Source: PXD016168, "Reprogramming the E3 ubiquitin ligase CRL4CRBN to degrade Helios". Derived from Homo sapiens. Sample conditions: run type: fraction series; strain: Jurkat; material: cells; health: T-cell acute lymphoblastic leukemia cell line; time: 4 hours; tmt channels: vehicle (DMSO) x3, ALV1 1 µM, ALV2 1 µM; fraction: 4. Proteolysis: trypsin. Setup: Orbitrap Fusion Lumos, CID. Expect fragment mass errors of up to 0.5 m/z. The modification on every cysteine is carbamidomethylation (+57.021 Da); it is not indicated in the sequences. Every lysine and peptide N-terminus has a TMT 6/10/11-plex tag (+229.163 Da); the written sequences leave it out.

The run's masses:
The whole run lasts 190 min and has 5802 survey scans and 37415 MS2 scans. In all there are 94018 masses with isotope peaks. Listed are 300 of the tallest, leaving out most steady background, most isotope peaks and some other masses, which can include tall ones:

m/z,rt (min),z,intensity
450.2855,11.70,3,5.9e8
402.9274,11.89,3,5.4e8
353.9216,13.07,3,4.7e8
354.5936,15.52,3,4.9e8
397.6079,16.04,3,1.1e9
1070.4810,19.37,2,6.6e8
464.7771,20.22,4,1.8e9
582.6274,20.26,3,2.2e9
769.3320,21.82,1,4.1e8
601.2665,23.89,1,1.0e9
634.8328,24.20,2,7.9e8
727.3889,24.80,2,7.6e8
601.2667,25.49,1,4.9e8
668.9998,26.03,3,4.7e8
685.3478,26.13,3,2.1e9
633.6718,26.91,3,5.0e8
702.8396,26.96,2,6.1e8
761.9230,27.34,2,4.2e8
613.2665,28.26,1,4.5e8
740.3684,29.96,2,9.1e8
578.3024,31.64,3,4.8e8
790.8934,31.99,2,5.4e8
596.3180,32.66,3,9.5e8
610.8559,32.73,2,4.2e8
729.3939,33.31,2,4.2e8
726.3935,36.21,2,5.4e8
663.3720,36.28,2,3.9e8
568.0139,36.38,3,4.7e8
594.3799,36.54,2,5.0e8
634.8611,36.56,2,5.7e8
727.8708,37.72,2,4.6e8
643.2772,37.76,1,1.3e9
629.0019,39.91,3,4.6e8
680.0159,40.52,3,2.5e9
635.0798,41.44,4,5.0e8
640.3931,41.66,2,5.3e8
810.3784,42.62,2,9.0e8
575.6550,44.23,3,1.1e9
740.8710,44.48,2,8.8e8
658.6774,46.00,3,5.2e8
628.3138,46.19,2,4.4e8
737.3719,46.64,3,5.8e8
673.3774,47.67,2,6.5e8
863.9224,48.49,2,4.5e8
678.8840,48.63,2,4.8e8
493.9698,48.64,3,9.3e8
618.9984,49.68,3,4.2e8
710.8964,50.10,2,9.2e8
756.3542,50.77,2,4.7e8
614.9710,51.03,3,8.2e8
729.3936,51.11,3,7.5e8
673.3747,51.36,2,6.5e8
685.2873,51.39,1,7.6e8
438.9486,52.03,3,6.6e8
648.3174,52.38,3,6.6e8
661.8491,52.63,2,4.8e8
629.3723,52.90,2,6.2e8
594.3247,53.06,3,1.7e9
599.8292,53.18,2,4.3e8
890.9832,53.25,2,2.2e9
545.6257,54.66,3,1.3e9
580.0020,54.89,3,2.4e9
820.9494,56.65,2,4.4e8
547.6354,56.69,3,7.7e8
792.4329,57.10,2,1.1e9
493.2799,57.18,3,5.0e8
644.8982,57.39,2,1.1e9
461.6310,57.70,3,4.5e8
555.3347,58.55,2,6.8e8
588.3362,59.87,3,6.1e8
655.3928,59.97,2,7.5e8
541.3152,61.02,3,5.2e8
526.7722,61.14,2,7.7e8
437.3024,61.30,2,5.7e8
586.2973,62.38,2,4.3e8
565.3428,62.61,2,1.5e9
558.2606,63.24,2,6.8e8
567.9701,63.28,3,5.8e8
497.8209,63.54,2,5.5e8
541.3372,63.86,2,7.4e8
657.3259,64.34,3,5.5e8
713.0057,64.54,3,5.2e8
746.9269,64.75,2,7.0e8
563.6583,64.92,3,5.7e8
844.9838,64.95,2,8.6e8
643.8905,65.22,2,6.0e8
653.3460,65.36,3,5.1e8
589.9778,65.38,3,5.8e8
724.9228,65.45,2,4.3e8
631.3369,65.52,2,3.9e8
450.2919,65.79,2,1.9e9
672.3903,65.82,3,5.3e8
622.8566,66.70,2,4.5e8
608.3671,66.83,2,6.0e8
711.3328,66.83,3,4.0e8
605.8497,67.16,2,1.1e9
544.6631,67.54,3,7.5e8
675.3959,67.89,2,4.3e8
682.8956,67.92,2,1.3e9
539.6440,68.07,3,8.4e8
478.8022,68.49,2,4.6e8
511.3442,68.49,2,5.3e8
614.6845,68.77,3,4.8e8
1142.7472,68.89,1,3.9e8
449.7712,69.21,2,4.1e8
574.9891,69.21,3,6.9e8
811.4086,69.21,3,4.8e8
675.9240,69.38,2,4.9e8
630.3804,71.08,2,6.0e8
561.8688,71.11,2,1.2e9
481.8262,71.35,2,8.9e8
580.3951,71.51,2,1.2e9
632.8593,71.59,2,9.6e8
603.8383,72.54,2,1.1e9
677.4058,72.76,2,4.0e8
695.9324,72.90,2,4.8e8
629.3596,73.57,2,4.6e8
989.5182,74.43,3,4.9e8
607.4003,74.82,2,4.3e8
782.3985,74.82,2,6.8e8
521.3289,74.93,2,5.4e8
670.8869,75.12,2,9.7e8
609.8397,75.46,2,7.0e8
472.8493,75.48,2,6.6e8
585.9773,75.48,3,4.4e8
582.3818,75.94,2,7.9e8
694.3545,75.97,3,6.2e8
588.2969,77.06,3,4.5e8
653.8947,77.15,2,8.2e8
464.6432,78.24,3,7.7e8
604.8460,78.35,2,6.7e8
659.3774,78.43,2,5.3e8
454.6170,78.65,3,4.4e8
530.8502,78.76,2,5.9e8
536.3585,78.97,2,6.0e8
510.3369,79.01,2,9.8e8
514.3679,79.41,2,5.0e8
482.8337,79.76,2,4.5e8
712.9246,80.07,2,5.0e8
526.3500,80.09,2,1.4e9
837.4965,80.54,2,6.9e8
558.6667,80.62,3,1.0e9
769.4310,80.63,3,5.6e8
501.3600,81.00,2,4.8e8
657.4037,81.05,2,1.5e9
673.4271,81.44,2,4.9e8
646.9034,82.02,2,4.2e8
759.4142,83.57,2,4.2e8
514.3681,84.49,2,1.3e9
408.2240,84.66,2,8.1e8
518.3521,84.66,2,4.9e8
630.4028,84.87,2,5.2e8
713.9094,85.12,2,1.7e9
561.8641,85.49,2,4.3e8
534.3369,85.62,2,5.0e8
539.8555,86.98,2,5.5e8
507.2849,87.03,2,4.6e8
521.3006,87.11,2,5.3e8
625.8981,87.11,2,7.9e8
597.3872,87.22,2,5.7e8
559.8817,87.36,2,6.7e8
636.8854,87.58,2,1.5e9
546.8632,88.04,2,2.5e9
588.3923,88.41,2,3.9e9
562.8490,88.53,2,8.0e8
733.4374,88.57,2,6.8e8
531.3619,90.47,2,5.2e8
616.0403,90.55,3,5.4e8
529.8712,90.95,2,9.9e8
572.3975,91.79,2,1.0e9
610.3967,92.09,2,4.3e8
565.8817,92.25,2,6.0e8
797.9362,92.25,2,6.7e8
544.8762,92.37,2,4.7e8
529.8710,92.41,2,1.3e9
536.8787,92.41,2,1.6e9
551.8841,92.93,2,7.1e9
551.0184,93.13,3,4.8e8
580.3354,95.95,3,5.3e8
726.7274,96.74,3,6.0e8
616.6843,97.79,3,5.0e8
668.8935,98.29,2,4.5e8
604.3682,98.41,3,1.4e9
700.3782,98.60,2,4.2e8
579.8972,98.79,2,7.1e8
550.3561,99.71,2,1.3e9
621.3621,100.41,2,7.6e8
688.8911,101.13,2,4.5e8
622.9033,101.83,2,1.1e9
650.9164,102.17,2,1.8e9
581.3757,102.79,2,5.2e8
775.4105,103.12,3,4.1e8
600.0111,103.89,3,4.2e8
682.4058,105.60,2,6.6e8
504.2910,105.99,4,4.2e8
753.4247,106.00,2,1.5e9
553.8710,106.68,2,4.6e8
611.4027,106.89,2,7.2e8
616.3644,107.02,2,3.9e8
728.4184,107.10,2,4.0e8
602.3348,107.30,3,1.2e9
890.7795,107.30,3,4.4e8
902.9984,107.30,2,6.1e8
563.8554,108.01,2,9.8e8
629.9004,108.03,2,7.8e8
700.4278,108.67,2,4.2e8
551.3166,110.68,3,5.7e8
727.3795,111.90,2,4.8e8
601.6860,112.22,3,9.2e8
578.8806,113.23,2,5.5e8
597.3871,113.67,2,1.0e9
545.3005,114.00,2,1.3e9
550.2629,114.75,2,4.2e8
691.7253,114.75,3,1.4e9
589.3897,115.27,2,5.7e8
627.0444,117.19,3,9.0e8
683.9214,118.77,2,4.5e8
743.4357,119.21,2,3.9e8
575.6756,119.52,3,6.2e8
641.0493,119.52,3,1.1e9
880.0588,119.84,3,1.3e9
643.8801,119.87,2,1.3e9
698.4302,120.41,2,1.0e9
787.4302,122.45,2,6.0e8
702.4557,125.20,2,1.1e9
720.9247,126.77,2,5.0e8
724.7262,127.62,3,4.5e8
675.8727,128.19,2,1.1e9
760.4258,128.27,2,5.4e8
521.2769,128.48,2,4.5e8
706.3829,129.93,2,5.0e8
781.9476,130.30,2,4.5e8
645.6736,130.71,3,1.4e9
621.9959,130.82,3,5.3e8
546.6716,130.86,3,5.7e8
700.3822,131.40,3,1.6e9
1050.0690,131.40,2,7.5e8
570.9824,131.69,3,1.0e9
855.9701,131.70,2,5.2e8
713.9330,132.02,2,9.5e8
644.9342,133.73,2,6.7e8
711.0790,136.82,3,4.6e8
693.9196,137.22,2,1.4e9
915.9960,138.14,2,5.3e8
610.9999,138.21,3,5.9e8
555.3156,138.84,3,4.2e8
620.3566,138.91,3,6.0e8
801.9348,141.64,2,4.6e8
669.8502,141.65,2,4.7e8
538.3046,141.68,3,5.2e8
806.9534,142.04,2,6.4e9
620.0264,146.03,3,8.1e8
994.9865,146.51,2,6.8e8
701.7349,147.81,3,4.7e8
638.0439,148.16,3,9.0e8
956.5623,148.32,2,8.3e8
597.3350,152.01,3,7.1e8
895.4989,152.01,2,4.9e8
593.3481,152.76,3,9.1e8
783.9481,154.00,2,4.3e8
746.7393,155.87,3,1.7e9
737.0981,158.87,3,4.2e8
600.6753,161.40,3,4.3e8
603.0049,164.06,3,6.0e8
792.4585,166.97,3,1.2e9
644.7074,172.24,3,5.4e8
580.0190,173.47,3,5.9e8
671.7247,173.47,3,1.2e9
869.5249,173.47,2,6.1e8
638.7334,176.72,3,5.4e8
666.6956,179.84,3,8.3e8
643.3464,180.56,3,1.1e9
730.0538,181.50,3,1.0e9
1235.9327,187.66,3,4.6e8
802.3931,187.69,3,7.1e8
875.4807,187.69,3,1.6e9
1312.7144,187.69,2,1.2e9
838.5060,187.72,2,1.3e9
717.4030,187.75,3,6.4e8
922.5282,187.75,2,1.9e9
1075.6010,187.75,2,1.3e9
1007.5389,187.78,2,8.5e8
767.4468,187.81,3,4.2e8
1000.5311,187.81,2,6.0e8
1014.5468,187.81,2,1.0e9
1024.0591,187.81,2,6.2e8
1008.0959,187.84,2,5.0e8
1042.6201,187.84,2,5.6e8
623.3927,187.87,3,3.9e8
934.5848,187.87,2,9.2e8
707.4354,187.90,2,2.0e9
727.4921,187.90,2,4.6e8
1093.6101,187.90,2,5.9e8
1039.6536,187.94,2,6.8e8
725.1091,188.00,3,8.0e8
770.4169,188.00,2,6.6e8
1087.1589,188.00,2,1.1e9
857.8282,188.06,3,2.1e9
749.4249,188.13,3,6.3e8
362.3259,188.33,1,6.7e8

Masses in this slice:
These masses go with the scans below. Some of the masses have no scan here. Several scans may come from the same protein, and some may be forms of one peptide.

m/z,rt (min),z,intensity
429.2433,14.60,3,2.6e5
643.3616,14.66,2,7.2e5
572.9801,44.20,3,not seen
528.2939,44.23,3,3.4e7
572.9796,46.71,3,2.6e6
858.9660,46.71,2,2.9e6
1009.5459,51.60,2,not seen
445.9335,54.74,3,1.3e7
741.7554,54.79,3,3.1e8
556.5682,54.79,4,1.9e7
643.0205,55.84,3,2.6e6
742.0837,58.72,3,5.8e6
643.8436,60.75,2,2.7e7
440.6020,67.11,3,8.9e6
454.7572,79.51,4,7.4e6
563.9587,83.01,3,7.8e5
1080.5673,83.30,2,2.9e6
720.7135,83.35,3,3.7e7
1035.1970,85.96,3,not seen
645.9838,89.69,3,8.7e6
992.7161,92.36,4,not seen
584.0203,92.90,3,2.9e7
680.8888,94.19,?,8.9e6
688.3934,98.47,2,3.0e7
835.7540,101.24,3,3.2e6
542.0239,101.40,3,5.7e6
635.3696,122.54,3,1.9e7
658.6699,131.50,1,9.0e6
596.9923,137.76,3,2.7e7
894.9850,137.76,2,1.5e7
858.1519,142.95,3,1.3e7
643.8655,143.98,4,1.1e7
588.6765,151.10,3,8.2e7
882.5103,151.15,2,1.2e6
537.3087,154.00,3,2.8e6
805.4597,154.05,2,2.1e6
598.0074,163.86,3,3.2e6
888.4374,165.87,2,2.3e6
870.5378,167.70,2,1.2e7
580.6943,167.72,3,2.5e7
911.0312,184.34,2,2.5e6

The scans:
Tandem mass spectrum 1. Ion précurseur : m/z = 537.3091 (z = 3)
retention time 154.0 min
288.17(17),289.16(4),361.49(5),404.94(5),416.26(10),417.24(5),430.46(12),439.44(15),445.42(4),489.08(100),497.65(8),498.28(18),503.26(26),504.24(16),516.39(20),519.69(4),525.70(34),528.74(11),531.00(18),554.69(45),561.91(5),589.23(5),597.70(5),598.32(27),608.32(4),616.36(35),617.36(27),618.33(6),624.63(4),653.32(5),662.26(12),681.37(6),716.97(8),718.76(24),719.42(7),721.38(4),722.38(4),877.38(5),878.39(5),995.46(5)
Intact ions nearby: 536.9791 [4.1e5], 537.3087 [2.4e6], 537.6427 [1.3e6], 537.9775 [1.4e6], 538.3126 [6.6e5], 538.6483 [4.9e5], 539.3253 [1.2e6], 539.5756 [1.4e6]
Fragment ions: {"288.17": "y(2)", "416.26": "y(3)", "503.26": "y(4)", "616.36": "y(5)", "608.32": "b(3)", "721.38": "b(4)", "497.65": "b(7)^2", "554.69": "b(8)^2", "662.26": "b(10)^2", "718.76": "b(11)^2", "877.38": "b(6)-H2O", "878.39": "b(6)-NH3", "439.44": "b(6)-H2O^2", "489.08": "b(7)-H2O^2", "598.32": "y(5)-H2O or b(9)^2"}
Proposed sequence: SQYLSSVLSQIR
Certainty: confident, 99%

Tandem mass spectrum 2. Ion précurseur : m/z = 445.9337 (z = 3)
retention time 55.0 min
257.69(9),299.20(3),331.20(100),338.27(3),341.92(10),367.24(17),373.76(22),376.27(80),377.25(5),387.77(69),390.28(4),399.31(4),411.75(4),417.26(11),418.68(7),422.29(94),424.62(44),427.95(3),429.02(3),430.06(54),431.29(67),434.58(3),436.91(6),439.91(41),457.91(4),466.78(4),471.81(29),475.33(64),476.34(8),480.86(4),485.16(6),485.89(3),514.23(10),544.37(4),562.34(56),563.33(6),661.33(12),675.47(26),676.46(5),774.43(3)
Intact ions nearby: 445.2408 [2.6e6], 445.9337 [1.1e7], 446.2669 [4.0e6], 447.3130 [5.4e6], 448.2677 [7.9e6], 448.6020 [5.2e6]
Fragment ions: {"376.27": "y(1)", "475.33": "y(2)", "562.34": "y(3)", "675.47": "y(4)", "338.27": "y(4)^2", "411.75": "y(5)^2", "367.24": "b(1)", "514.23": "b(2)", "257.69": "b(2)^2", "661.33": "b(3)", "331.20": "b(3)^2", "774.43": "b(4)", "387.77": "b(4)^2", "431.29": "b(5)^2", "480.86": "b(6)^2", "544.37": "y(3)-H2O", "422.29": "b(5)-H2O^2", "471.81": "b(6)-H2O^2", "439.91": "prec-H2O^3", "377.25": "y(1) iso1", "476.34": "y(2) iso1", "563.33": "y(3) iso1", "676.46": "y(4) iso1"}
Proposed sequence: HFM(ox)LSVK
Certainty: confident, 99%

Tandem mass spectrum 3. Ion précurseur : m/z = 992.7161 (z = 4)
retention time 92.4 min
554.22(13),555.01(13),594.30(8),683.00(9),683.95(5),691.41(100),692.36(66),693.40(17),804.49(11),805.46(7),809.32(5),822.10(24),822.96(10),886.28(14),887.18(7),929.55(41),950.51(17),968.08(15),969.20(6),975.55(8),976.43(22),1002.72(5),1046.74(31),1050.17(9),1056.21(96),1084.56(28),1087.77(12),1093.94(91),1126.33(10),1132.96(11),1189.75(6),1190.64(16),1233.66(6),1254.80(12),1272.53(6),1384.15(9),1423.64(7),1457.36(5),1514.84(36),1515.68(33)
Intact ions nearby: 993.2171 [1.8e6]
Fragment ions: {"594.30": "y(5)", "691.41": "y(6)", "804.49": "y(7)", "554.22": "b(6)^2", "683.00": "b(8)^2", "822.10": "b(10)^2", "886.28": "b(11)^2", "1189.75": "b(16)^2", "1190.64": "b(26)^3", "975.55": "b(5)-NH3", "805.46": "y(7) iso1"}
Proposed sequence: KGTCSDQEYDQYSLEDEEEFDHLPPPQPR
Certainty: fairly confident, 90%

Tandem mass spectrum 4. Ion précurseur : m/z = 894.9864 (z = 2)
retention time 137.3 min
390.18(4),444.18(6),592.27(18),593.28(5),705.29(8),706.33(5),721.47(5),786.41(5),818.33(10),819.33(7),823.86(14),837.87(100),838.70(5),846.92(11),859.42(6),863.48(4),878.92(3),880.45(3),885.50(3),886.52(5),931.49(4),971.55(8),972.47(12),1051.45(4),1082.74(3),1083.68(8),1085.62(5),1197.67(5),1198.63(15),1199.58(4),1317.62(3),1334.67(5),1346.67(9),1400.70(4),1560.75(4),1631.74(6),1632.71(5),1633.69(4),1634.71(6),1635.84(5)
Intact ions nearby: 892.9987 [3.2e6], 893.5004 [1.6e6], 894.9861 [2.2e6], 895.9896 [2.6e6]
Fragment ions: {"721.47": "y(4)", "971.55": "y(6)", "1197.67": "y(8)", "390.18": "b(1)", "592.27": "b(3)", "705.29": "b(4)", "818.33": "b(5)", "837.87": "b(10)^2", "1051.45": "b(7)-NH3", "593.28": "b(3) iso1", "706.33": "b(4) iso1", "819.33": "b(5) iso1"}
Proposed sequence: CSDIISYTFKP
Certainty: confident, 99%

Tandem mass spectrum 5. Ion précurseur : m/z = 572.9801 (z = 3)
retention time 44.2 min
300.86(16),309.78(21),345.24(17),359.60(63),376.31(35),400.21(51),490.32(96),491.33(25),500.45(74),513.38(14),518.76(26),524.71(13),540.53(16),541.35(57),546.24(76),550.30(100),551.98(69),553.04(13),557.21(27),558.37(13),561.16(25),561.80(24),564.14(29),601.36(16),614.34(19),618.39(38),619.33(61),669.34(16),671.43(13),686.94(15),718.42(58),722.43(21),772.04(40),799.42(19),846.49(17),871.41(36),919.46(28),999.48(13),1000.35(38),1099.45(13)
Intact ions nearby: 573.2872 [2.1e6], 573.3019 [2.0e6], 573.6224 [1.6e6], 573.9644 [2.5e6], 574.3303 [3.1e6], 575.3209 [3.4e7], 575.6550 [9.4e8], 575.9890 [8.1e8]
Fragment ions: {"345.24": "y(3)", "541.35": "y(5)", "669.34": "y(6)", "871.41": "y(8)", "999.48": "y(9)", "500.45": "y(9)^2", "619.33": "b(5)", "718.42": "b(6)", "846.49": "b(7)", "524.71": "b(9)^2", "686.94": "b(12)^2", "722.43": "b(13)^2", "772.04": "b(14)^2", "614.34": "y(11)-H2O^2", "601.36": "b(5)-H2O"}
Proposed sequence: GGGAFVQN(deam)SQPVAVR
Certainty: fairly confident, 90%

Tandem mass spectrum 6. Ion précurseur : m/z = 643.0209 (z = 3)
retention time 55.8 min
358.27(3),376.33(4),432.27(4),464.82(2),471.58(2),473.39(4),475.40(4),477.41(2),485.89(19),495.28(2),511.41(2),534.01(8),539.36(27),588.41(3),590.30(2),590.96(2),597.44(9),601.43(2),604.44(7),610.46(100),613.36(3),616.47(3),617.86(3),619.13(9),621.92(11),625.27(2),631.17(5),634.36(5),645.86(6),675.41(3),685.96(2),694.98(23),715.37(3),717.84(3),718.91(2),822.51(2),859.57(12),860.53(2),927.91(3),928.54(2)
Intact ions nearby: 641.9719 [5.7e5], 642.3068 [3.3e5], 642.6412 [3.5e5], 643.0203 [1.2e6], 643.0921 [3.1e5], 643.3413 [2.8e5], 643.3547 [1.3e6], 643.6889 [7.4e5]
Fragment ions: {"376.33": "y(1)", "475.40": "y(2)", "588.41": "y(3)", "675.41": "y(4)", "859.57": "y(6)", "694.98": "y(11)^2", "539.36": "b(3)", "928.54": "y(7)-H3PO4", "464.82": "y(7)-H3PO4^2", "597.44": "y(10)-H3PO4^2", "485.89": "b(8)-H3PO4^2", "511.41": "a(3)", "610.46": "prec-H3PO4^3", "860.53": "y(6) iso1"}
Proposed sequence: ATHPPPAS(ph)PSSLVK
Certainty: fairly confident, 95%

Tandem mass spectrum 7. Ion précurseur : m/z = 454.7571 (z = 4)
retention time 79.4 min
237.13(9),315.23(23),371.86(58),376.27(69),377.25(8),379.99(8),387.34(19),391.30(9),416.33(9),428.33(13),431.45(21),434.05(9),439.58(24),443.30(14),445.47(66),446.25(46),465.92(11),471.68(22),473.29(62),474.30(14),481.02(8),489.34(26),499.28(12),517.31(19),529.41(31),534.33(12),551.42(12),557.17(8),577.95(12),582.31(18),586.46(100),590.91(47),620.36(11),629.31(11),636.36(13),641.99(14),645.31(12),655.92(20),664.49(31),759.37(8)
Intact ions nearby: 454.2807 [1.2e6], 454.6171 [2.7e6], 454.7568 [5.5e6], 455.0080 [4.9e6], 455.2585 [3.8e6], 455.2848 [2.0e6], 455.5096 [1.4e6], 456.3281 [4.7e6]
Fragment ions: {"376.27": "y(1)", "489.34": "y(2)", "636.36": "y(3)", "387.34": "y(4)^2", "529.41": "y(6)^2", "586.46": "y(7)^2", "416.33": "b(1)", "517.31": "b(2)", "645.31": "b(3)", "759.37": "b(4)", "590.91": "b(7)^2", "664.49": "b(8)^2", "481.02": "b(9)^3", "499.28": "b(2)-H2O", "377.25": "y(1) iso1"}
Proposed sequence: WTQNFHHFLK
Certainty: confident, 99%

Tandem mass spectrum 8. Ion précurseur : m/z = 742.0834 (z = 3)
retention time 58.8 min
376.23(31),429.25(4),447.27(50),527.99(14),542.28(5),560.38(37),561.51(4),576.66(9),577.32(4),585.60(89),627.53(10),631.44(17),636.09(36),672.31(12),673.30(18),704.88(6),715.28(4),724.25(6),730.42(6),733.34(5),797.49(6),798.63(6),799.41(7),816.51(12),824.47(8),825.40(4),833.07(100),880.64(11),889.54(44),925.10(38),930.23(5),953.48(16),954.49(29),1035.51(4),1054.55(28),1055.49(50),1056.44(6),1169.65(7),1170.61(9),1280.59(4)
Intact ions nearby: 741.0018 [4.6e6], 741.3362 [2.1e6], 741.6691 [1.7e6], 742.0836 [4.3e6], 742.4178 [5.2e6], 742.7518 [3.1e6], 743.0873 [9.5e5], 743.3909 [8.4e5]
Fragment ions: {"376.23": "y(1)", "447.27": "y(2)", "560.38": "y(3)", "631.44": "y(4)", "816.51": "y(6)", "1169.65": "y(9)", "585.60": "y(9)^2", "636.09": "y(10)^2", "673.30": "b(4)", "954.49": "b(7)", "1055.49": "b(8)", "1280.59": "b(10)", "704.88": "b(11)^2", "733.34": "b(12)^2", "797.49": "b(13)^2", "833.07": "b(14)^2", "889.54": "b(15)^2", "925.10": "b(16)^2", "429.25": "y(2)-H2O", "542.28": "y(3)-H2O", "799.41": "y(6)-NH3", "724.25": "b(12)-H2O^2", "880.64": "b(15)-H2O^2", "561.51": "y(3) iso1", "1056.44": "b(8) iso1"}
Proposed sequence: EQGQ(deam)APITPQQGQALAK
Certainty: doubtful, 30%
Next best: EQ(deam)GQAPITPQQGQALAK (doubtful, 30%); EQGQAPITPQQ(deam)GQALAK (doubtful, 15%); EQGQAPITPQ(deam)QGQALAK (doubtful, 15%)
The peaks do not settle the modification site.

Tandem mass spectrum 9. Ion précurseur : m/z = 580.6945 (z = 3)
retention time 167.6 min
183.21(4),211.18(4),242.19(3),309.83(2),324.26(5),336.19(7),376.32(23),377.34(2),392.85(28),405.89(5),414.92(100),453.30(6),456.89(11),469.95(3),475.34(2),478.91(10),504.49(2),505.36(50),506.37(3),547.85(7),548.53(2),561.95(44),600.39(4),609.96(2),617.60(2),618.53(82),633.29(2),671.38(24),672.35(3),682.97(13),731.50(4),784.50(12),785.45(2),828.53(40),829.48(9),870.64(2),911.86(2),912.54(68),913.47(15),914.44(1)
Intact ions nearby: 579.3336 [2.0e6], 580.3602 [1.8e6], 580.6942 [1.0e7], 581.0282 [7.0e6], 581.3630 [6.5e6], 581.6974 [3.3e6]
Fragment ions: {"376.32": "y(1)", "505.36": "y(2)", "309.83": "y(3)^2", "731.50": "y(4)", "828.53": "y(5)", "414.92": "y(5)^2", "478.91": "y(6)^2", "671.38": "b(4)", "784.50": "b(5)", "392.85": "b(5)^2", "912.54": "b(6)", "456.89": "b(6)^2", "561.95": "b(8)^2", "682.97": "b(10)^2", "405.89": "y(5)-H2O^2", "469.95": "y(6)-H2O^2", "453.30": "b(2)-H2O", "618.53": "b(9)^2 or y(3)", "377.34": "y(1) iso1", "506.37": "y(2) iso1", "672.35": "b(4) iso1", "785.45": "b(5) iso1", "829.48": "y(5) iso1", "913.47": "b(6) iso1"}
Proposed sequence: LQEALQPILEK
Certainty: confident, 99%

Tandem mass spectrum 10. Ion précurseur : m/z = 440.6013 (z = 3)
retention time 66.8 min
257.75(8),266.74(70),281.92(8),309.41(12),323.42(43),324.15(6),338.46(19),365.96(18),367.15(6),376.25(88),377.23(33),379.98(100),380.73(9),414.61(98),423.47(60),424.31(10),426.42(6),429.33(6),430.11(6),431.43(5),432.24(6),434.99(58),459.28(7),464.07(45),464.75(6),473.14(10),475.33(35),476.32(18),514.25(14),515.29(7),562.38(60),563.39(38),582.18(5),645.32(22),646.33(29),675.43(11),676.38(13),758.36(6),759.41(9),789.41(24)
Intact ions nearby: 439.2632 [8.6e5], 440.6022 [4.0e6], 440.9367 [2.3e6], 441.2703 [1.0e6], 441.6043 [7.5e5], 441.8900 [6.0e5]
Against scan 2, this peptide measures about 16.00 Da lighter. Shared peaks include scan 2's b(2), b(2)^2, y(1), y(2), y(3), y(4) and y(4)^2. Moved by the same mass, divided by the ion's charge: that scan's b(3) to 645.32, b(3)^2 to 323.42, b(4) to 758.36, b(4)^2 to 379.98, b(5)^2 to 423.47.
Fragment ions: {"376.25": "y(1)", "475.33": "y(2)", "562.38": "y(3)", "281.92": "y(3)^2", "675.43": "y(4)", "338.46": "y(4)^2", "514.25": "b(2)", "257.75": "b(2)^2", "645.32": "b(3)", "323.42": "b(3)^2", "758.36": "b(4)", "379.98": "b(4)^2", "423.47": "b(5)^2", "473.14": "b(6)^2", "789.41": "y(5)-NH3"}
Proposed sequence: HFMLSVK
Certainty: confident, 99%

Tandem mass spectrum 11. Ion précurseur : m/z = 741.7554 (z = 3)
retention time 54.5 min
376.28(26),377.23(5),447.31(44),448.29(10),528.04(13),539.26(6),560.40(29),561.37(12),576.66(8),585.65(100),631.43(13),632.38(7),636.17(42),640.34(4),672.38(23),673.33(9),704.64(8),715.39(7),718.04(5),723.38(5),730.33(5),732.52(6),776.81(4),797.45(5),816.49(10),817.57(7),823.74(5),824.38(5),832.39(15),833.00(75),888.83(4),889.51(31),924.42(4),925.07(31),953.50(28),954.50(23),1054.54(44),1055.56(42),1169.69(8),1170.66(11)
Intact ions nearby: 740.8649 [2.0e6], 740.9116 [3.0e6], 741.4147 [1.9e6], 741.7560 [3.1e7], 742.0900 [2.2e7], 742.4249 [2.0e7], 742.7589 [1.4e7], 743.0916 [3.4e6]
Fragment ions: {"376.28": "y(1)", "447.31": "y(2)", "560.40": "y(3)", "631.43": "y(4)", "816.49": "y(6)", "1169.69": "y(9)", "585.65": "y(9)^2", "636.17": "y(10)^2", "672.38": "b(4)", "953.50": "b(7)", "1054.54": "b(8)", "528.04": "b(8)^2", "640.34": "b(10)^2", "704.64": "b(11)^2", "832.39": "b(14)^2", "715.39": "a(5)", "377.23": "y(1) iso1", "448.29": "y(2) iso1", "561.37": "y(3) iso1", "632.38": "y(4) iso1", "673.33": "b(4) iso1"}
Proposed sequence: EQGQAPITPQQGQALAK
Certainty: confident, 99%

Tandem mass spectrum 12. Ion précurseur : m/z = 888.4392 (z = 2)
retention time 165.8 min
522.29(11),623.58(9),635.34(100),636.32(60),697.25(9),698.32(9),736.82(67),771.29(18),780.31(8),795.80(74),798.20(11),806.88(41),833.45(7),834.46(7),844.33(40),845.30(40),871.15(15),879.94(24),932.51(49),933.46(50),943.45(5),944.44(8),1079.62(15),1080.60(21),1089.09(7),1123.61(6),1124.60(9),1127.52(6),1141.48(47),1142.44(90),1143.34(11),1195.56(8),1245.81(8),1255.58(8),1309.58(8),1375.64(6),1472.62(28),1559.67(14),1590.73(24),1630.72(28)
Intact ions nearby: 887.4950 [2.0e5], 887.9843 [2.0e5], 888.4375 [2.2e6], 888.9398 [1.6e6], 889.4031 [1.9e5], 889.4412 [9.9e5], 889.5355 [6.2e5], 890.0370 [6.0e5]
Fragment ions: {"697.25": "y(6)", "844.33": "y(7)", "943.45": "y(8)", "1141.48": "y(10)", "522.29": "b(2)", "635.34": "b(3)", "833.45": "b(5)", "932.51": "b(6)", "1079.62": "b(7)", "1123.61": "y(10)-H2O"}
Proposed sequence: EYIPTVFDNYSAQ
Certainty: fairly confident, 85%

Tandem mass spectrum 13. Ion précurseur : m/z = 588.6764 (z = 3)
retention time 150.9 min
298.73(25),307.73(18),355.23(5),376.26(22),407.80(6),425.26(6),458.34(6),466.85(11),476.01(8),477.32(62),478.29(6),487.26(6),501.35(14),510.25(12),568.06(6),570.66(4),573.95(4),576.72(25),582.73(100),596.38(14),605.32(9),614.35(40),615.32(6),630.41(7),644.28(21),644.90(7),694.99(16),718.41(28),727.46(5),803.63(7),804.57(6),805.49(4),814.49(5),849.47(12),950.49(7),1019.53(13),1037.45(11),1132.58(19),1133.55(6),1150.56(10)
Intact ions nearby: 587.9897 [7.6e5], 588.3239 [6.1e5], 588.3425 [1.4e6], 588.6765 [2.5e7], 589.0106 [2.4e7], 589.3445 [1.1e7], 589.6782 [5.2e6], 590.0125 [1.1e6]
Fragment ions: {"376.26": "y(1)", "477.32": "y(2)", "614.35": "y(3)", "307.73": "y(3)^2", "727.46": "y(4)", "814.49": "y(5)", "407.80": "y(5)^2", "605.32": "b(3)", "849.47": "b(5)", "425.26": "b(5)^2", "950.49": "b(6)", "476.01": "b(6)^2", "1037.45": "b(7)", "1150.56": "b(8)", "644.28": "b(9)^2", "694.99": "b(10)^2", "596.38": "y(3)-H2O", "466.85": "b(6)-H2O^2", "1019.53": "b(7)-H2O", "510.25": "b(7)-H2O^2", "1132.58": "b(8)-H2O", "718.41": "b(4) or y(10)^2", "582.73": "prec-H2O^3", "478.29": "y(2) iso1", "615.32": "y(3) iso1", "1133.55": "b(8)-H2O iso1"}
Proposed sequence: VFELMTSLHTK
Certainty: confident, 99%

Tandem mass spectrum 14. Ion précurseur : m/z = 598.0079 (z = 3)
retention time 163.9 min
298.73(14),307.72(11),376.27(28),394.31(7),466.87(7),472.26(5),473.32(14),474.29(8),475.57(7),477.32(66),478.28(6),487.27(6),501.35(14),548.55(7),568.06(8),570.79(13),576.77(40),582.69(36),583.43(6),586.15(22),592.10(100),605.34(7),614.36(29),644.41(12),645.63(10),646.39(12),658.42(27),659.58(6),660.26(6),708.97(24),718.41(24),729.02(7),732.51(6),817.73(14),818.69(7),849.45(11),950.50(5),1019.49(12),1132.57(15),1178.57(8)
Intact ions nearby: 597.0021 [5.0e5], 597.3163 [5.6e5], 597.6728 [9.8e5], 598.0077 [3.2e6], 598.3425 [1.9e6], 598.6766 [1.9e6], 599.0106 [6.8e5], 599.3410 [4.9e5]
Compared with scan 13, the neutral mass is about 27.99 Da heavier. The peaks in common include that scan's b(3), b(5), b(6), y(1), y(2), y(3) and y(3)^2. Shifted by that mass, divided by the ion's charge: scan 13's b(8) to 1178.57, b(9)^2 to 658.42, b(10)^2 to 708.97.
Fragment ions: {"376.27": "y(1)", "477.32": "y(2)", "614.36": "y(3)", "307.72": "y(3)^2", "472.26": "y(6)^2", "732.51": "y(10)^2", "605.34": "b(3)", "718.41": "b(4)", "849.45": "b(5)", "950.50": "b(6)", "1178.57": "b(8)", "658.42": "b(9)^2", "708.97": "b(10)^2", "466.87": "b(6)-H2O^2", "592.10": "prec-H2O^3", "478.28": "y(2) iso1"}
Proposed sequence: VFELMTS(fo)LHTK
Certainty: leaning, 80%

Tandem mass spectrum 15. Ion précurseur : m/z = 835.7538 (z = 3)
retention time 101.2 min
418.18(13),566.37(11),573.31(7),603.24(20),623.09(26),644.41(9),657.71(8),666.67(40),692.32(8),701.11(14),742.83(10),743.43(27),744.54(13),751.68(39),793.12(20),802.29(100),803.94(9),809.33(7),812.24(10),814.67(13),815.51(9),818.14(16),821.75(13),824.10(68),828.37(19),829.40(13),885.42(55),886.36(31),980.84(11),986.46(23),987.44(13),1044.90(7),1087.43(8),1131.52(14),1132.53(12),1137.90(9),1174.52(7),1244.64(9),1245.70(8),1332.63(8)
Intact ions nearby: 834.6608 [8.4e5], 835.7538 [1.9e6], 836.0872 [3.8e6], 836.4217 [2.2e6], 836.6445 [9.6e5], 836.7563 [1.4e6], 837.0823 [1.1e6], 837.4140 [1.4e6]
Fragment ions: {"418.18": "y(4)", "603.24": "y(6)", "828.37": "y(8)", "885.42": "y(9)", "986.46": "y(10)", "1087.43": "y(11)", "1174.52": "y(12)", "573.31": "b(3)", "644.41": "b(4)", "743.43": "b(5)", "1131.52": "b(9)", "566.37": "b(9)^2", "1244.64": "b(10)", "666.67": "b(11)^2", "980.84": "b(18)^2", "1044.90": "b(19)^2", "1137.90": "b(21)^2", "701.11": "b(12)-H2O^2", "744.54": "b(5) iso1", "829.40": "y(8) iso1", "886.36": "y(9) iso1", "987.44": "y(10) iso1", "1132.53": "b(9) iso1", "1245.70": "b(10) iso1"}
Proposed sequence: MVLAVSDGELSSTTGPQGQGEGR
Certainty: confident, 99%

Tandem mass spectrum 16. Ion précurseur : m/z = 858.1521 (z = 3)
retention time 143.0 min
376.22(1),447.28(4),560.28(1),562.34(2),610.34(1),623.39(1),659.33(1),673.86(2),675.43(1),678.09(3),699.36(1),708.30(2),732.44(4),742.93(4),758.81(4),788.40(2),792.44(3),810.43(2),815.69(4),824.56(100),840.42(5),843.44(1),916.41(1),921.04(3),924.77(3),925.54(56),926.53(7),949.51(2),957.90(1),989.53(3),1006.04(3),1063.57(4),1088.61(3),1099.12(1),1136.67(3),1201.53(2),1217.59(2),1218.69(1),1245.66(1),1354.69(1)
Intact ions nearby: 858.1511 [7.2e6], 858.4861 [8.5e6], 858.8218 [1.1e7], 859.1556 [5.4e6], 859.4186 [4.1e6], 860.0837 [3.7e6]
Fragment ions: {"447.28": "y(2)", "562.34": "y(3)", "675.43": "y(4)", "732.44": "y(5)", "989.53": "y(7)", "1088.61": "y(8)", "1354.69": "y(10)", "678.09": "y(10)^2", "824.56": "y(13)^2", "1136.67": "y(19)^2", "925.54": "b(7)", "742.93": "b(12)^2", "921.04": "b(15)^2", "949.51": "b(16)^2", "1006.04": "b(17)^2", "1063.57": "b(18)^2", "926.53": "b(7) iso1"}
Proposed sequence: APVLSIDPPVHEVEQGIDAK
Certainty: confident, 99%

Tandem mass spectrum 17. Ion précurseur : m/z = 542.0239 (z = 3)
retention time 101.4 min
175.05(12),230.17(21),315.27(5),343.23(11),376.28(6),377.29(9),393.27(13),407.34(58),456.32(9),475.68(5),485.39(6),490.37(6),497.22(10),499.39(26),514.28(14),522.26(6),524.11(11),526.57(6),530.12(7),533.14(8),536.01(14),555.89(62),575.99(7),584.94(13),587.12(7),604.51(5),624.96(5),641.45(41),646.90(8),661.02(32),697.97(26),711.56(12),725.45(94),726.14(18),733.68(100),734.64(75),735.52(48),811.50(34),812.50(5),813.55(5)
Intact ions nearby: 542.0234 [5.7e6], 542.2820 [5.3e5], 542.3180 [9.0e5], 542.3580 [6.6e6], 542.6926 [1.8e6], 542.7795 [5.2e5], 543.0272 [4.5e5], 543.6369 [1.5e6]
Fragment ions: {"175.05": "y(1)", "514.28": "y(4)", "811.50": "y(7)", "584.94": "y(8)^2", "641.45": "y(9)^2", "343.23": "b(1)", "456.32": "b(2)", "813.55": "b(3)", "407.34": "b(3)^2", "499.39": "b(5)^2", "555.89": "b(6)^2", "604.51": "b(7)^2", "661.02": "b(8)^2", "725.45": "b(9)^2", "497.22": "y(4)-NH3", "575.99": "y(8)-H2O^2", "490.37": "b(5)-H2O^2", "315.27": "a(1)", "536.01": "prec-H2O^3", "812.50": "y(7) iso1"}
Proposed sequence: ILKPSIPLER
Certainty: confident, 99%

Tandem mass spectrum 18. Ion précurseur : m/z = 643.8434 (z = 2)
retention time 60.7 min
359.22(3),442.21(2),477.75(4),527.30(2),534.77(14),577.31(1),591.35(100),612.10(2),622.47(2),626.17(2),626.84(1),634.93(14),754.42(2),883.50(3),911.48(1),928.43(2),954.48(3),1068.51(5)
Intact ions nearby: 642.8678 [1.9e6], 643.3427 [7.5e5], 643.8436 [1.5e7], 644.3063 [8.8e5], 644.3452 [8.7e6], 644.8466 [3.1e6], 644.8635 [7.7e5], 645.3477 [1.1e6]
Fragment ions: {"928.43": "y(9)", "359.22": "b(1)", "527.30": "b(3)", "754.42": "b(5)", "883.50": "b(6)", "954.48": "b(7)", "1068.51": "b(8)", "911.48": "y(9)-NH3", "622.47": "b(4)-H2O", "634.93": "prec-H2O^2"}
Proposed sequence: EPALNEANLS
Certainty: confident, 99%

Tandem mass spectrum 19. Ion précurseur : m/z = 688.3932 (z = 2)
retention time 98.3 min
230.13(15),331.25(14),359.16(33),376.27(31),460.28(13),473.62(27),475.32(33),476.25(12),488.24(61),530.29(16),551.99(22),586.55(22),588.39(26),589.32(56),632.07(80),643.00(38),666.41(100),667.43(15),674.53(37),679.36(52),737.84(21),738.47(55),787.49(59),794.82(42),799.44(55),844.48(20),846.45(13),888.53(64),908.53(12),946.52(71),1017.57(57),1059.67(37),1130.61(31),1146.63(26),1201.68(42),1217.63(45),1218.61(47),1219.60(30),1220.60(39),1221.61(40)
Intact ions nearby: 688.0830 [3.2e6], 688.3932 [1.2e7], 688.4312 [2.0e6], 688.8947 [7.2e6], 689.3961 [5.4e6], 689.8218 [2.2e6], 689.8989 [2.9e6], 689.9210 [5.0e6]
Fragment ions: {"787.49": "y(7)", "888.53": "y(8)", "1017.57": "y(9)", "359.16": "b(1)", "488.24": "b(2)", "589.32": "b(3)", "799.44": "b(5)", "946.52": "b(6)", "1059.67": "b(7)", "1130.61": "b(8)", "1201.68": "b(9)", "331.25": "a(1)", "460.28": "a(2)", "679.36": "prec-H2O^2"}
Proposed sequence: EETPLFLAAR
Certainty: confident, 99%

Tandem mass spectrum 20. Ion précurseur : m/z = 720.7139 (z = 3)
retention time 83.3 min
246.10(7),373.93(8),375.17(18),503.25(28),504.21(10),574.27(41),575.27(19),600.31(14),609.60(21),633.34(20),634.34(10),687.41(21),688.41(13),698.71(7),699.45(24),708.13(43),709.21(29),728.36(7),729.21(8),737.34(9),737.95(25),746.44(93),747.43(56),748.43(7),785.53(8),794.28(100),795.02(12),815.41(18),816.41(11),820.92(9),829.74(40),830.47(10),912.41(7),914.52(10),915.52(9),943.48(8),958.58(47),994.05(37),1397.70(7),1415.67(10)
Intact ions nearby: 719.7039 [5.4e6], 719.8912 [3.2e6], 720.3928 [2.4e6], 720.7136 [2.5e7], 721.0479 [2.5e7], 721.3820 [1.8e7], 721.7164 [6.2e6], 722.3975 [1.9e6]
Fragment ions: {"246.10": "y(2)", "375.17": "y(3)", "503.25": "y(4)", "574.27": "y(5)", "687.41": "y(6)", "815.41": "y(7)", "943.48": "y(8)", "708.13": "y(13)^2", "633.34": "b(3)", "746.44": "b(4)", "373.93": "b(4)^2", "914.52": "b(6)", "609.60": "b(9)^2", "737.34": "b(11)^2", "794.28": "b(12)^2", "829.74": "b(13)^2", "1397.70": "y(13)-NH3", "698.71": "y(13)-H2O^2", "600.31": "b(9)-H2O^2", "820.92": "b(13)-H2O^2 or b(13)-NH3^2", "504.21": "y(4) iso1", "575.27": "y(5) iso1", "634.34": "b(3) iso1", "747.43": "b(4) iso1", "816.41": "y(7) iso1"}
Proposed sequence: FQQIPASDTQQLAQEAR
Certainty: confident, 99%

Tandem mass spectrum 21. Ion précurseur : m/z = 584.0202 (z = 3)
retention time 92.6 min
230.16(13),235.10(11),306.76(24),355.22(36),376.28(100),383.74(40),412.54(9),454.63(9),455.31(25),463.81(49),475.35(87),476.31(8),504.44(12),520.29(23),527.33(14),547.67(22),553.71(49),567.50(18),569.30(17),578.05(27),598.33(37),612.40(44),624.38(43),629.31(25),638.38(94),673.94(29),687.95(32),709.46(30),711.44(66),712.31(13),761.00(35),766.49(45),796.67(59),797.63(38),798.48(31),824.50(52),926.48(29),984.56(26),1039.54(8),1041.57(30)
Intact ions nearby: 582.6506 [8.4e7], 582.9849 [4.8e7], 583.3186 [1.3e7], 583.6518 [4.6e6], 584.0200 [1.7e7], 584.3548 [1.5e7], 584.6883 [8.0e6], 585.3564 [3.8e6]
Fragment ions: {"376.28": "y(1)", "475.35": "y(2)", "612.40": "y(3)", "306.76": "y(3)^2", "709.46": "y(4)", "355.22": "y(4)^2", "766.49": "y(5)", "383.74": "y(5)^2", "926.48": "y(6)", "463.81": "y(6)^2", "1039.54": "y(7)", "520.29": "y(7)^2", "527.33": "b(3)", "598.33": "b(4)", "711.44": "b(5)", "824.50": "b(6)", "984.56": "b(7)", "1041.57": "b(8)", "638.38": "b(10)^2", "687.95": "b(11)^2", "629.31": "b(10)-H2O^2", "578.05": "prec-H2O^3", "476.31": "y(2) iso1"}
Proposed sequence: PTVALLCGPHVK
Certainty: confident, 99%

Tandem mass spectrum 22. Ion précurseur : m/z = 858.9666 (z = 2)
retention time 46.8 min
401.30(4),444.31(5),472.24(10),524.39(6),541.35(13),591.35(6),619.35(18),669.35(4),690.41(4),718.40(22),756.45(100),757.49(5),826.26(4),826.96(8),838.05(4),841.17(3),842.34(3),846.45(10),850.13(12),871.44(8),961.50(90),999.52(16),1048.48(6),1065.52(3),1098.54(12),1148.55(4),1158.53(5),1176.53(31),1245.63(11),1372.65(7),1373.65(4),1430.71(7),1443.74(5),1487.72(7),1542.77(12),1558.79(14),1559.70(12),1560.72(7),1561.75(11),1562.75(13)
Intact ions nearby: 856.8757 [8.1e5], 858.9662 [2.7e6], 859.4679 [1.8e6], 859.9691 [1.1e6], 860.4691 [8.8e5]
The same neutral mass as scan 5, at another charge, but 3 min later. Shared peaks include that scan's b(5), b(6), b(7), y(5), y(6), y(8) and y(9).
Fragment ions: {"444.31": "y(4)", "541.35": "y(5)", "669.35": "y(6)", "756.45": "y(7)", "871.44": "y(8)", "999.52": "y(9)", "1098.54": "y(10)", "1245.63": "y(11)", "1430.71": "y(14)", "401.30": "b(3)", "472.24": "b(4)", "619.35": "b(5)", "718.40": "b(6)", "846.45": "b(7)", "961.50": "b(8)", "1048.48": "b(9)", "1176.53": "b(10)", "1372.65": "b(12)", "1443.74": "b(13)", "1542.77": "b(14)", "524.39": "y(5)-NH3", "1158.53": "b(10)-H2O", "591.35": "a(5)", "690.41": "a(6)", "1148.55": "a(10)", "850.13": "prec-H2O^2", "757.49": "y(7) iso1"}
Proposed sequence: GGGAFVQN(deam)SQPVAVR
Certainty: confident, 99%

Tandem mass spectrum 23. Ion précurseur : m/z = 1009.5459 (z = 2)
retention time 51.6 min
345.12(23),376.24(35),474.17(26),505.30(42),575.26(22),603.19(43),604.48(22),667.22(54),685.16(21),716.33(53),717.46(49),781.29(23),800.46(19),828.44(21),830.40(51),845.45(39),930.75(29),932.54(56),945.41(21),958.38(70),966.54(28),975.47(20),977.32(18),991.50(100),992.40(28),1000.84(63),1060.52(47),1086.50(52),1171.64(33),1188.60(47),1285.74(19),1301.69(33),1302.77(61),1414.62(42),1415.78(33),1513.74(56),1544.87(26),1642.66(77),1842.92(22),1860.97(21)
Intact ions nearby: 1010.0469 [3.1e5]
Fragment ions: {"376.24": "y(1)", "505.30": "y(2)", "604.48": "y(3)", "717.46": "y(4)", "845.45": "y(5)", "932.54": "y(6)", "1060.52": "y(7)", "1188.60": "y(8)", "1302.77": "y(9)", "1415.78": "y(10)", "1544.87": "y(11)", "345.12": "b(1)", "474.17": "b(2)", "603.19": "b(3)", "716.33": "b(4)", "830.40": "b(5)", "958.38": "b(6)", "1086.50": "b(7)", "1301.69": "b(9)", "1414.62": "b(10)", "1513.74": "b(11)", "1642.66": "b(12)", "1171.64": "y(8)-NH3", "1285.74": "y(9)-NH3", "575.26": "a(3)", "828.44": "y(5)-NH3 or y(12)-H2O^2", "1000.84": "prec-H2O^2"}
Proposed sequence: DEEINQQSQLVEK
Certainty: confident, 99%

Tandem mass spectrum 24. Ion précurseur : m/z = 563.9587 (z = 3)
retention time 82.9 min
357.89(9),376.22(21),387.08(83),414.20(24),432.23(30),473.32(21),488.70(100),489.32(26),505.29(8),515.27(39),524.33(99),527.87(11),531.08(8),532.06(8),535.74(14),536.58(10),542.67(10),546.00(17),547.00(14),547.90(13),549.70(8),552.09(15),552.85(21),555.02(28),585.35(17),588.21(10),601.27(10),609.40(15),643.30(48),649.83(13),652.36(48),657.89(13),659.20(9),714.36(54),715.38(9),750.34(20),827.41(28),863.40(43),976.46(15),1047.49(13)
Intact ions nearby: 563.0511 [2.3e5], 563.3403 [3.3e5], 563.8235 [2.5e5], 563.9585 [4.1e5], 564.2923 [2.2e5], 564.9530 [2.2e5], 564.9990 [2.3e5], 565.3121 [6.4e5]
Fragment ions: {"387.08": "y(3)", "515.27": "y(4)", "643.30": "y(5)", "714.36": "y(6)", "357.89": "y(6)^2", "827.41": "y(7)", "414.20": "y(7)^2", "750.34": "b(4)", "863.40": "b(5)", "976.46": "b(6)", "488.70": "b(6)^2", "1047.49": "b(7)", "524.33": "b(7)^2", "588.21": "b(8)^2", "652.36": "b(9)^2", "585.35": "y(10)-H2O^2", "715.38": "y(6) iso1"}
Proposed sequence: CLSCILAQQPDR
Certainty: confident, 99%

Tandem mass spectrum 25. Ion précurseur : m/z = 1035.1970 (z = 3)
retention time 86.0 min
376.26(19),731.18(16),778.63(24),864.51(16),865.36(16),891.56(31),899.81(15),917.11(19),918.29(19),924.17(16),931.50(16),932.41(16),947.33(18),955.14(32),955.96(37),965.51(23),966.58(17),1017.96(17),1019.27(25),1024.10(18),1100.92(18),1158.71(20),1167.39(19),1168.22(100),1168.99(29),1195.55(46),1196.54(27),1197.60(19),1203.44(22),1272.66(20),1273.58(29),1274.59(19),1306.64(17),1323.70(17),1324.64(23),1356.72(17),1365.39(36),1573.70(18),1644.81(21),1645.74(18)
Fragment ions: {"376.26": "y(1)", "864.51": "y(6)", "965.51": "y(7)", "1195.55": "y(9)", "1323.70": "y(10)", "731.18": "y(11)^2", "931.50": "b(7)", "1272.66": "b(10)", "955.14": "b(16)^2", "966.58": "y(7) iso1", "1196.54": "y(9) iso1"}
Proposed sequence: CSLQAAAILDANDAHQTETSSSQVK
Certainty: fairly confident, 90%

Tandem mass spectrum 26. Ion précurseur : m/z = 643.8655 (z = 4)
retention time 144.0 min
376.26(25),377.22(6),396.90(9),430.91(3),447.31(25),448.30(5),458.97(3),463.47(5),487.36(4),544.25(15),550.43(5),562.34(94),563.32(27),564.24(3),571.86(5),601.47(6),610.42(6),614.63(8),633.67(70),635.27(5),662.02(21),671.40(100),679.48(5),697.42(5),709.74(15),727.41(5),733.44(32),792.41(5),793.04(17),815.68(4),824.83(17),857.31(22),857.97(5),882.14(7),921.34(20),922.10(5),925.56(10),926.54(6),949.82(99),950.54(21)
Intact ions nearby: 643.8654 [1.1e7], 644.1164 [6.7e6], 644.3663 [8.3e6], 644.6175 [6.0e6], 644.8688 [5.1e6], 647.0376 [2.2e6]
The same neutral mass as scan 16, at another charge. Shared peaks include that scan's b(7), b(15)^2, b(16)^2, y(2), y(3) and y(13)^2.
Fragment ions: {"376.26": "y(1)", "447.31": "y(2)", "562.34": "y(3)", "430.91": "y(6)^2", "727.41": "y(11)^2", "824.83": "y(13)^2", "882.14": "y(14)^2", "610.42": "b(4)", "697.42": "b(5)", "925.56": "b(7)", "857.31": "b(14)^2", "921.34": "b(15)^2", "949.82": "b(16)^2", "679.48": "b(5)-H2O", "377.22": "y(1) iso1", "448.30": "y(2) iso1", "563.32": "y(3) iso1", "926.54": "b(7) iso1"}
Proposed sequence: APVLSIDPPVHEVEQGIDAK
Certainty: confident, 99%

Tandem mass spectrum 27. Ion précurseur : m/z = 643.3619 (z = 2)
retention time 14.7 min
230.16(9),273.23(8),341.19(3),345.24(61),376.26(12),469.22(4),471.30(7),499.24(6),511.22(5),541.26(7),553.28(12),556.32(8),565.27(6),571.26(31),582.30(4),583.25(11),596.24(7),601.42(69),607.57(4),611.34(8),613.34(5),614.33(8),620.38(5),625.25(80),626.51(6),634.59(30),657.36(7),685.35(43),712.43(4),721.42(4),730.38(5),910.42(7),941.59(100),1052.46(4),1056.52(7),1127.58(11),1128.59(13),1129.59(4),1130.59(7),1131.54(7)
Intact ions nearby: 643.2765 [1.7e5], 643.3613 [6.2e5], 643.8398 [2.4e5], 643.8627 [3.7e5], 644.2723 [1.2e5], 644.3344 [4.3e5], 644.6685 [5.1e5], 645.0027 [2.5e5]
Fragment ions: {"376.26": "y(1)", "601.42": "y(3)", "730.38": "y(4)", "941.59": "y(6)", "471.30": "y(6)^2", "345.24": "b(1)", "556.32": "b(3)", "685.35": "b(4)", "910.42": "b(6)", "583.25": "y(3)-H2O", "712.43": "y(4)-H2O", "657.36": "a(4)", "634.59": "prec-H2O^2"}
Proposed sequence: DPNEPQK
Certainty: fairly confident, 95%

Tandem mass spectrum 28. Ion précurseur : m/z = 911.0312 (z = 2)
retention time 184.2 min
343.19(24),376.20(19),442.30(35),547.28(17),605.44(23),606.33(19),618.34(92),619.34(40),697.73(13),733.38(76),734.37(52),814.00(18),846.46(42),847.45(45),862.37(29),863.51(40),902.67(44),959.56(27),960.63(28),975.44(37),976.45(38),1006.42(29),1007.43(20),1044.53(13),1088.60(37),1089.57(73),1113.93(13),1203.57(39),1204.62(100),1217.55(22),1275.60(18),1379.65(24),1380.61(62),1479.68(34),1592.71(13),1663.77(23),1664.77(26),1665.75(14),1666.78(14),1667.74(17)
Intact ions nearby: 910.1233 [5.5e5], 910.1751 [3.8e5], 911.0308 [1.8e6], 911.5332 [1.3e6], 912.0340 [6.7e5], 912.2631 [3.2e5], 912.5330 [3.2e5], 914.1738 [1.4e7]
Fragment ions: {"376.20": "y(1)", "547.28": "y(3)", "618.34": "y(4)", "862.37": "y(6)", "975.44": "y(7)", "1088.60": "y(8)", "1379.65": "y(10)", "343.19": "b(1)", "442.30": "b(2)", "605.44": "b(3)", "846.46": "b(5)", "959.56": "b(6)", "1203.57": "b(8)", "733.38": "y(5) or b(4)", "619.34": "y(4) iso1"}
Proposed sequence: LVYQIIEDAGNK
Certainty: confident, 99%

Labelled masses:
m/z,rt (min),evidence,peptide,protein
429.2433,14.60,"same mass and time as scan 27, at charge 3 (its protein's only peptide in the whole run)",DPNEPQK,TOX (or a close relative) (rests on one peptide)
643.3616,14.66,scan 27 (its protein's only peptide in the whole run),DPNEPQK,TOX (or a close relative) (rests on one peptide)
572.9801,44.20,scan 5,GGGAFVQN(deam)SQPVAVR,KIF5B
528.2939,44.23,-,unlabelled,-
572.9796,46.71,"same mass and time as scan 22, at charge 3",GGGAFVQN(deam)SQPVAVR,KIF5B
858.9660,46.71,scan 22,GGGAFVQN(deam)SQPVAVR,KIF5B
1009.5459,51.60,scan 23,DEEINQQSQLVEK,KIF5B
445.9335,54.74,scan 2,HFM(ox)LSVK,RBPJ
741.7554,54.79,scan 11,EQGQAPITPQQGQALAK,RHOG
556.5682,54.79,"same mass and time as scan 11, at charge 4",EQGQAPITPQQGQALAK,RHOG
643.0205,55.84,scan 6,ATHPPPAS(ph)PSSLVK,RGS14
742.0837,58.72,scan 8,EQGQ(deam)APITPQQGQALAK (site uncertain),RHOG
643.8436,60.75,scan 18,EPALNEANLS,PSME1
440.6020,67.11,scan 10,HFMLSVK,RBPJ
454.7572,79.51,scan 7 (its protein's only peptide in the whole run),WTQNFHHFLK,MAP4K2 (rests on one peptide)
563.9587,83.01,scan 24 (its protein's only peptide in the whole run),CLSCILAQQPDR,TRADD (rests on one peptide)
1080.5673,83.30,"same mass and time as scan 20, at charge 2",FQQIPASDTQQLAQEAR,RGS14
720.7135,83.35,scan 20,FQQIPASDTQQLAQEAR,RGS14
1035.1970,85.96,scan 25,CSLQAAAILDANDAHQTETSSSQVK,SRP68
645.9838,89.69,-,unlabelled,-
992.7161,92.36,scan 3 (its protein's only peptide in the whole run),KGTCSDQEYDQYSLEDEEEFDHLPPPQPR,SLAIN1 (rests on one peptide)
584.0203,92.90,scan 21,PTVALLCGPHVK,EDC3
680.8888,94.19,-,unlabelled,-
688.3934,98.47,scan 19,EETPLFLAAR,NOTCH3 (or a close relative)
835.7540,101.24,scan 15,MVLAVSDGELSSTTGPQGQGEGR,RGS14
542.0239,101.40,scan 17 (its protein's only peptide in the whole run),ILKPSIPLER,FBXO33 (rests on one peptide)
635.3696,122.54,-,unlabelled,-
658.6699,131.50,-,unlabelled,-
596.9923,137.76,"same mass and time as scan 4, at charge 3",CSDIISYTFKP,GEMIN7
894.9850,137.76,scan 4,CSDIISYTFKP,GEMIN7
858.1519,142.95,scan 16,APVLSIDPPVHEVEQGIDAK,EDC3
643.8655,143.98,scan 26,APVLSIDPPVHEVEQGIDAK,EDC3
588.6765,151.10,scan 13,VFELMTSLHTK,PSME1
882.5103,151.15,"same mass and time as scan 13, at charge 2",VFELMTSLHTK,PSME1
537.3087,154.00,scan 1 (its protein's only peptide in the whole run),SQYLSSVLSQIR,KBTBD2 (rests on one peptide)
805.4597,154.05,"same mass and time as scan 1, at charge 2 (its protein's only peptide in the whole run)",SQYLSSVLSQIR,KBTBD2 (rests on one peptide)
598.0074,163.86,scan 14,VFELMTS(fo)LHTK (uncertain),"PSME1, if the peptide is right"
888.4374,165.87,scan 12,EYIPTVFDNYSAQ,RHOG
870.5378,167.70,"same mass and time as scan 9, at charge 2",LQEALQPILEK,RGS14
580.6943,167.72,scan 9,LQEALQPILEK,RGS14
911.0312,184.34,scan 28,LVYQIIEDAGNK,POLR3F

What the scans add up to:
- Scans 5, 22 and 23: 2 peptides of Kinesin-1 heavy chain (KIF5B, P33176). These scans cover residues 436-448 and 942-956 of its 963 residues.
- Scans 6, 9, 15 and 20: 4 peptides of Regulator of G-protein signaling 14 (RGS14, O43566). These scans cover residues 15-37, 103-119, 396-406 and 471-484 of its 566 residues.
- Scans 8, 11 and 12: 2 peptides of Rho-related GTP-binding protein RhoG (RHOG, P84095). These scans cover residues 31-43 and 131-147 of its 191 residues.
- Scans 13 and 18: 2 peptides of Proteasome activator complex subunit 1 (PSME1, Q06323). These scans cover residues 46-55 and 156-166 of its 249 residues. Scan 14 may belong here too.
- Scans 16, 21 and 26: 2 peptides of Enhancer of mRNA-decapping protein 3 (EDC3, Q96F86). These scans cover residues 335-346 and 437-456 of its 508 residues.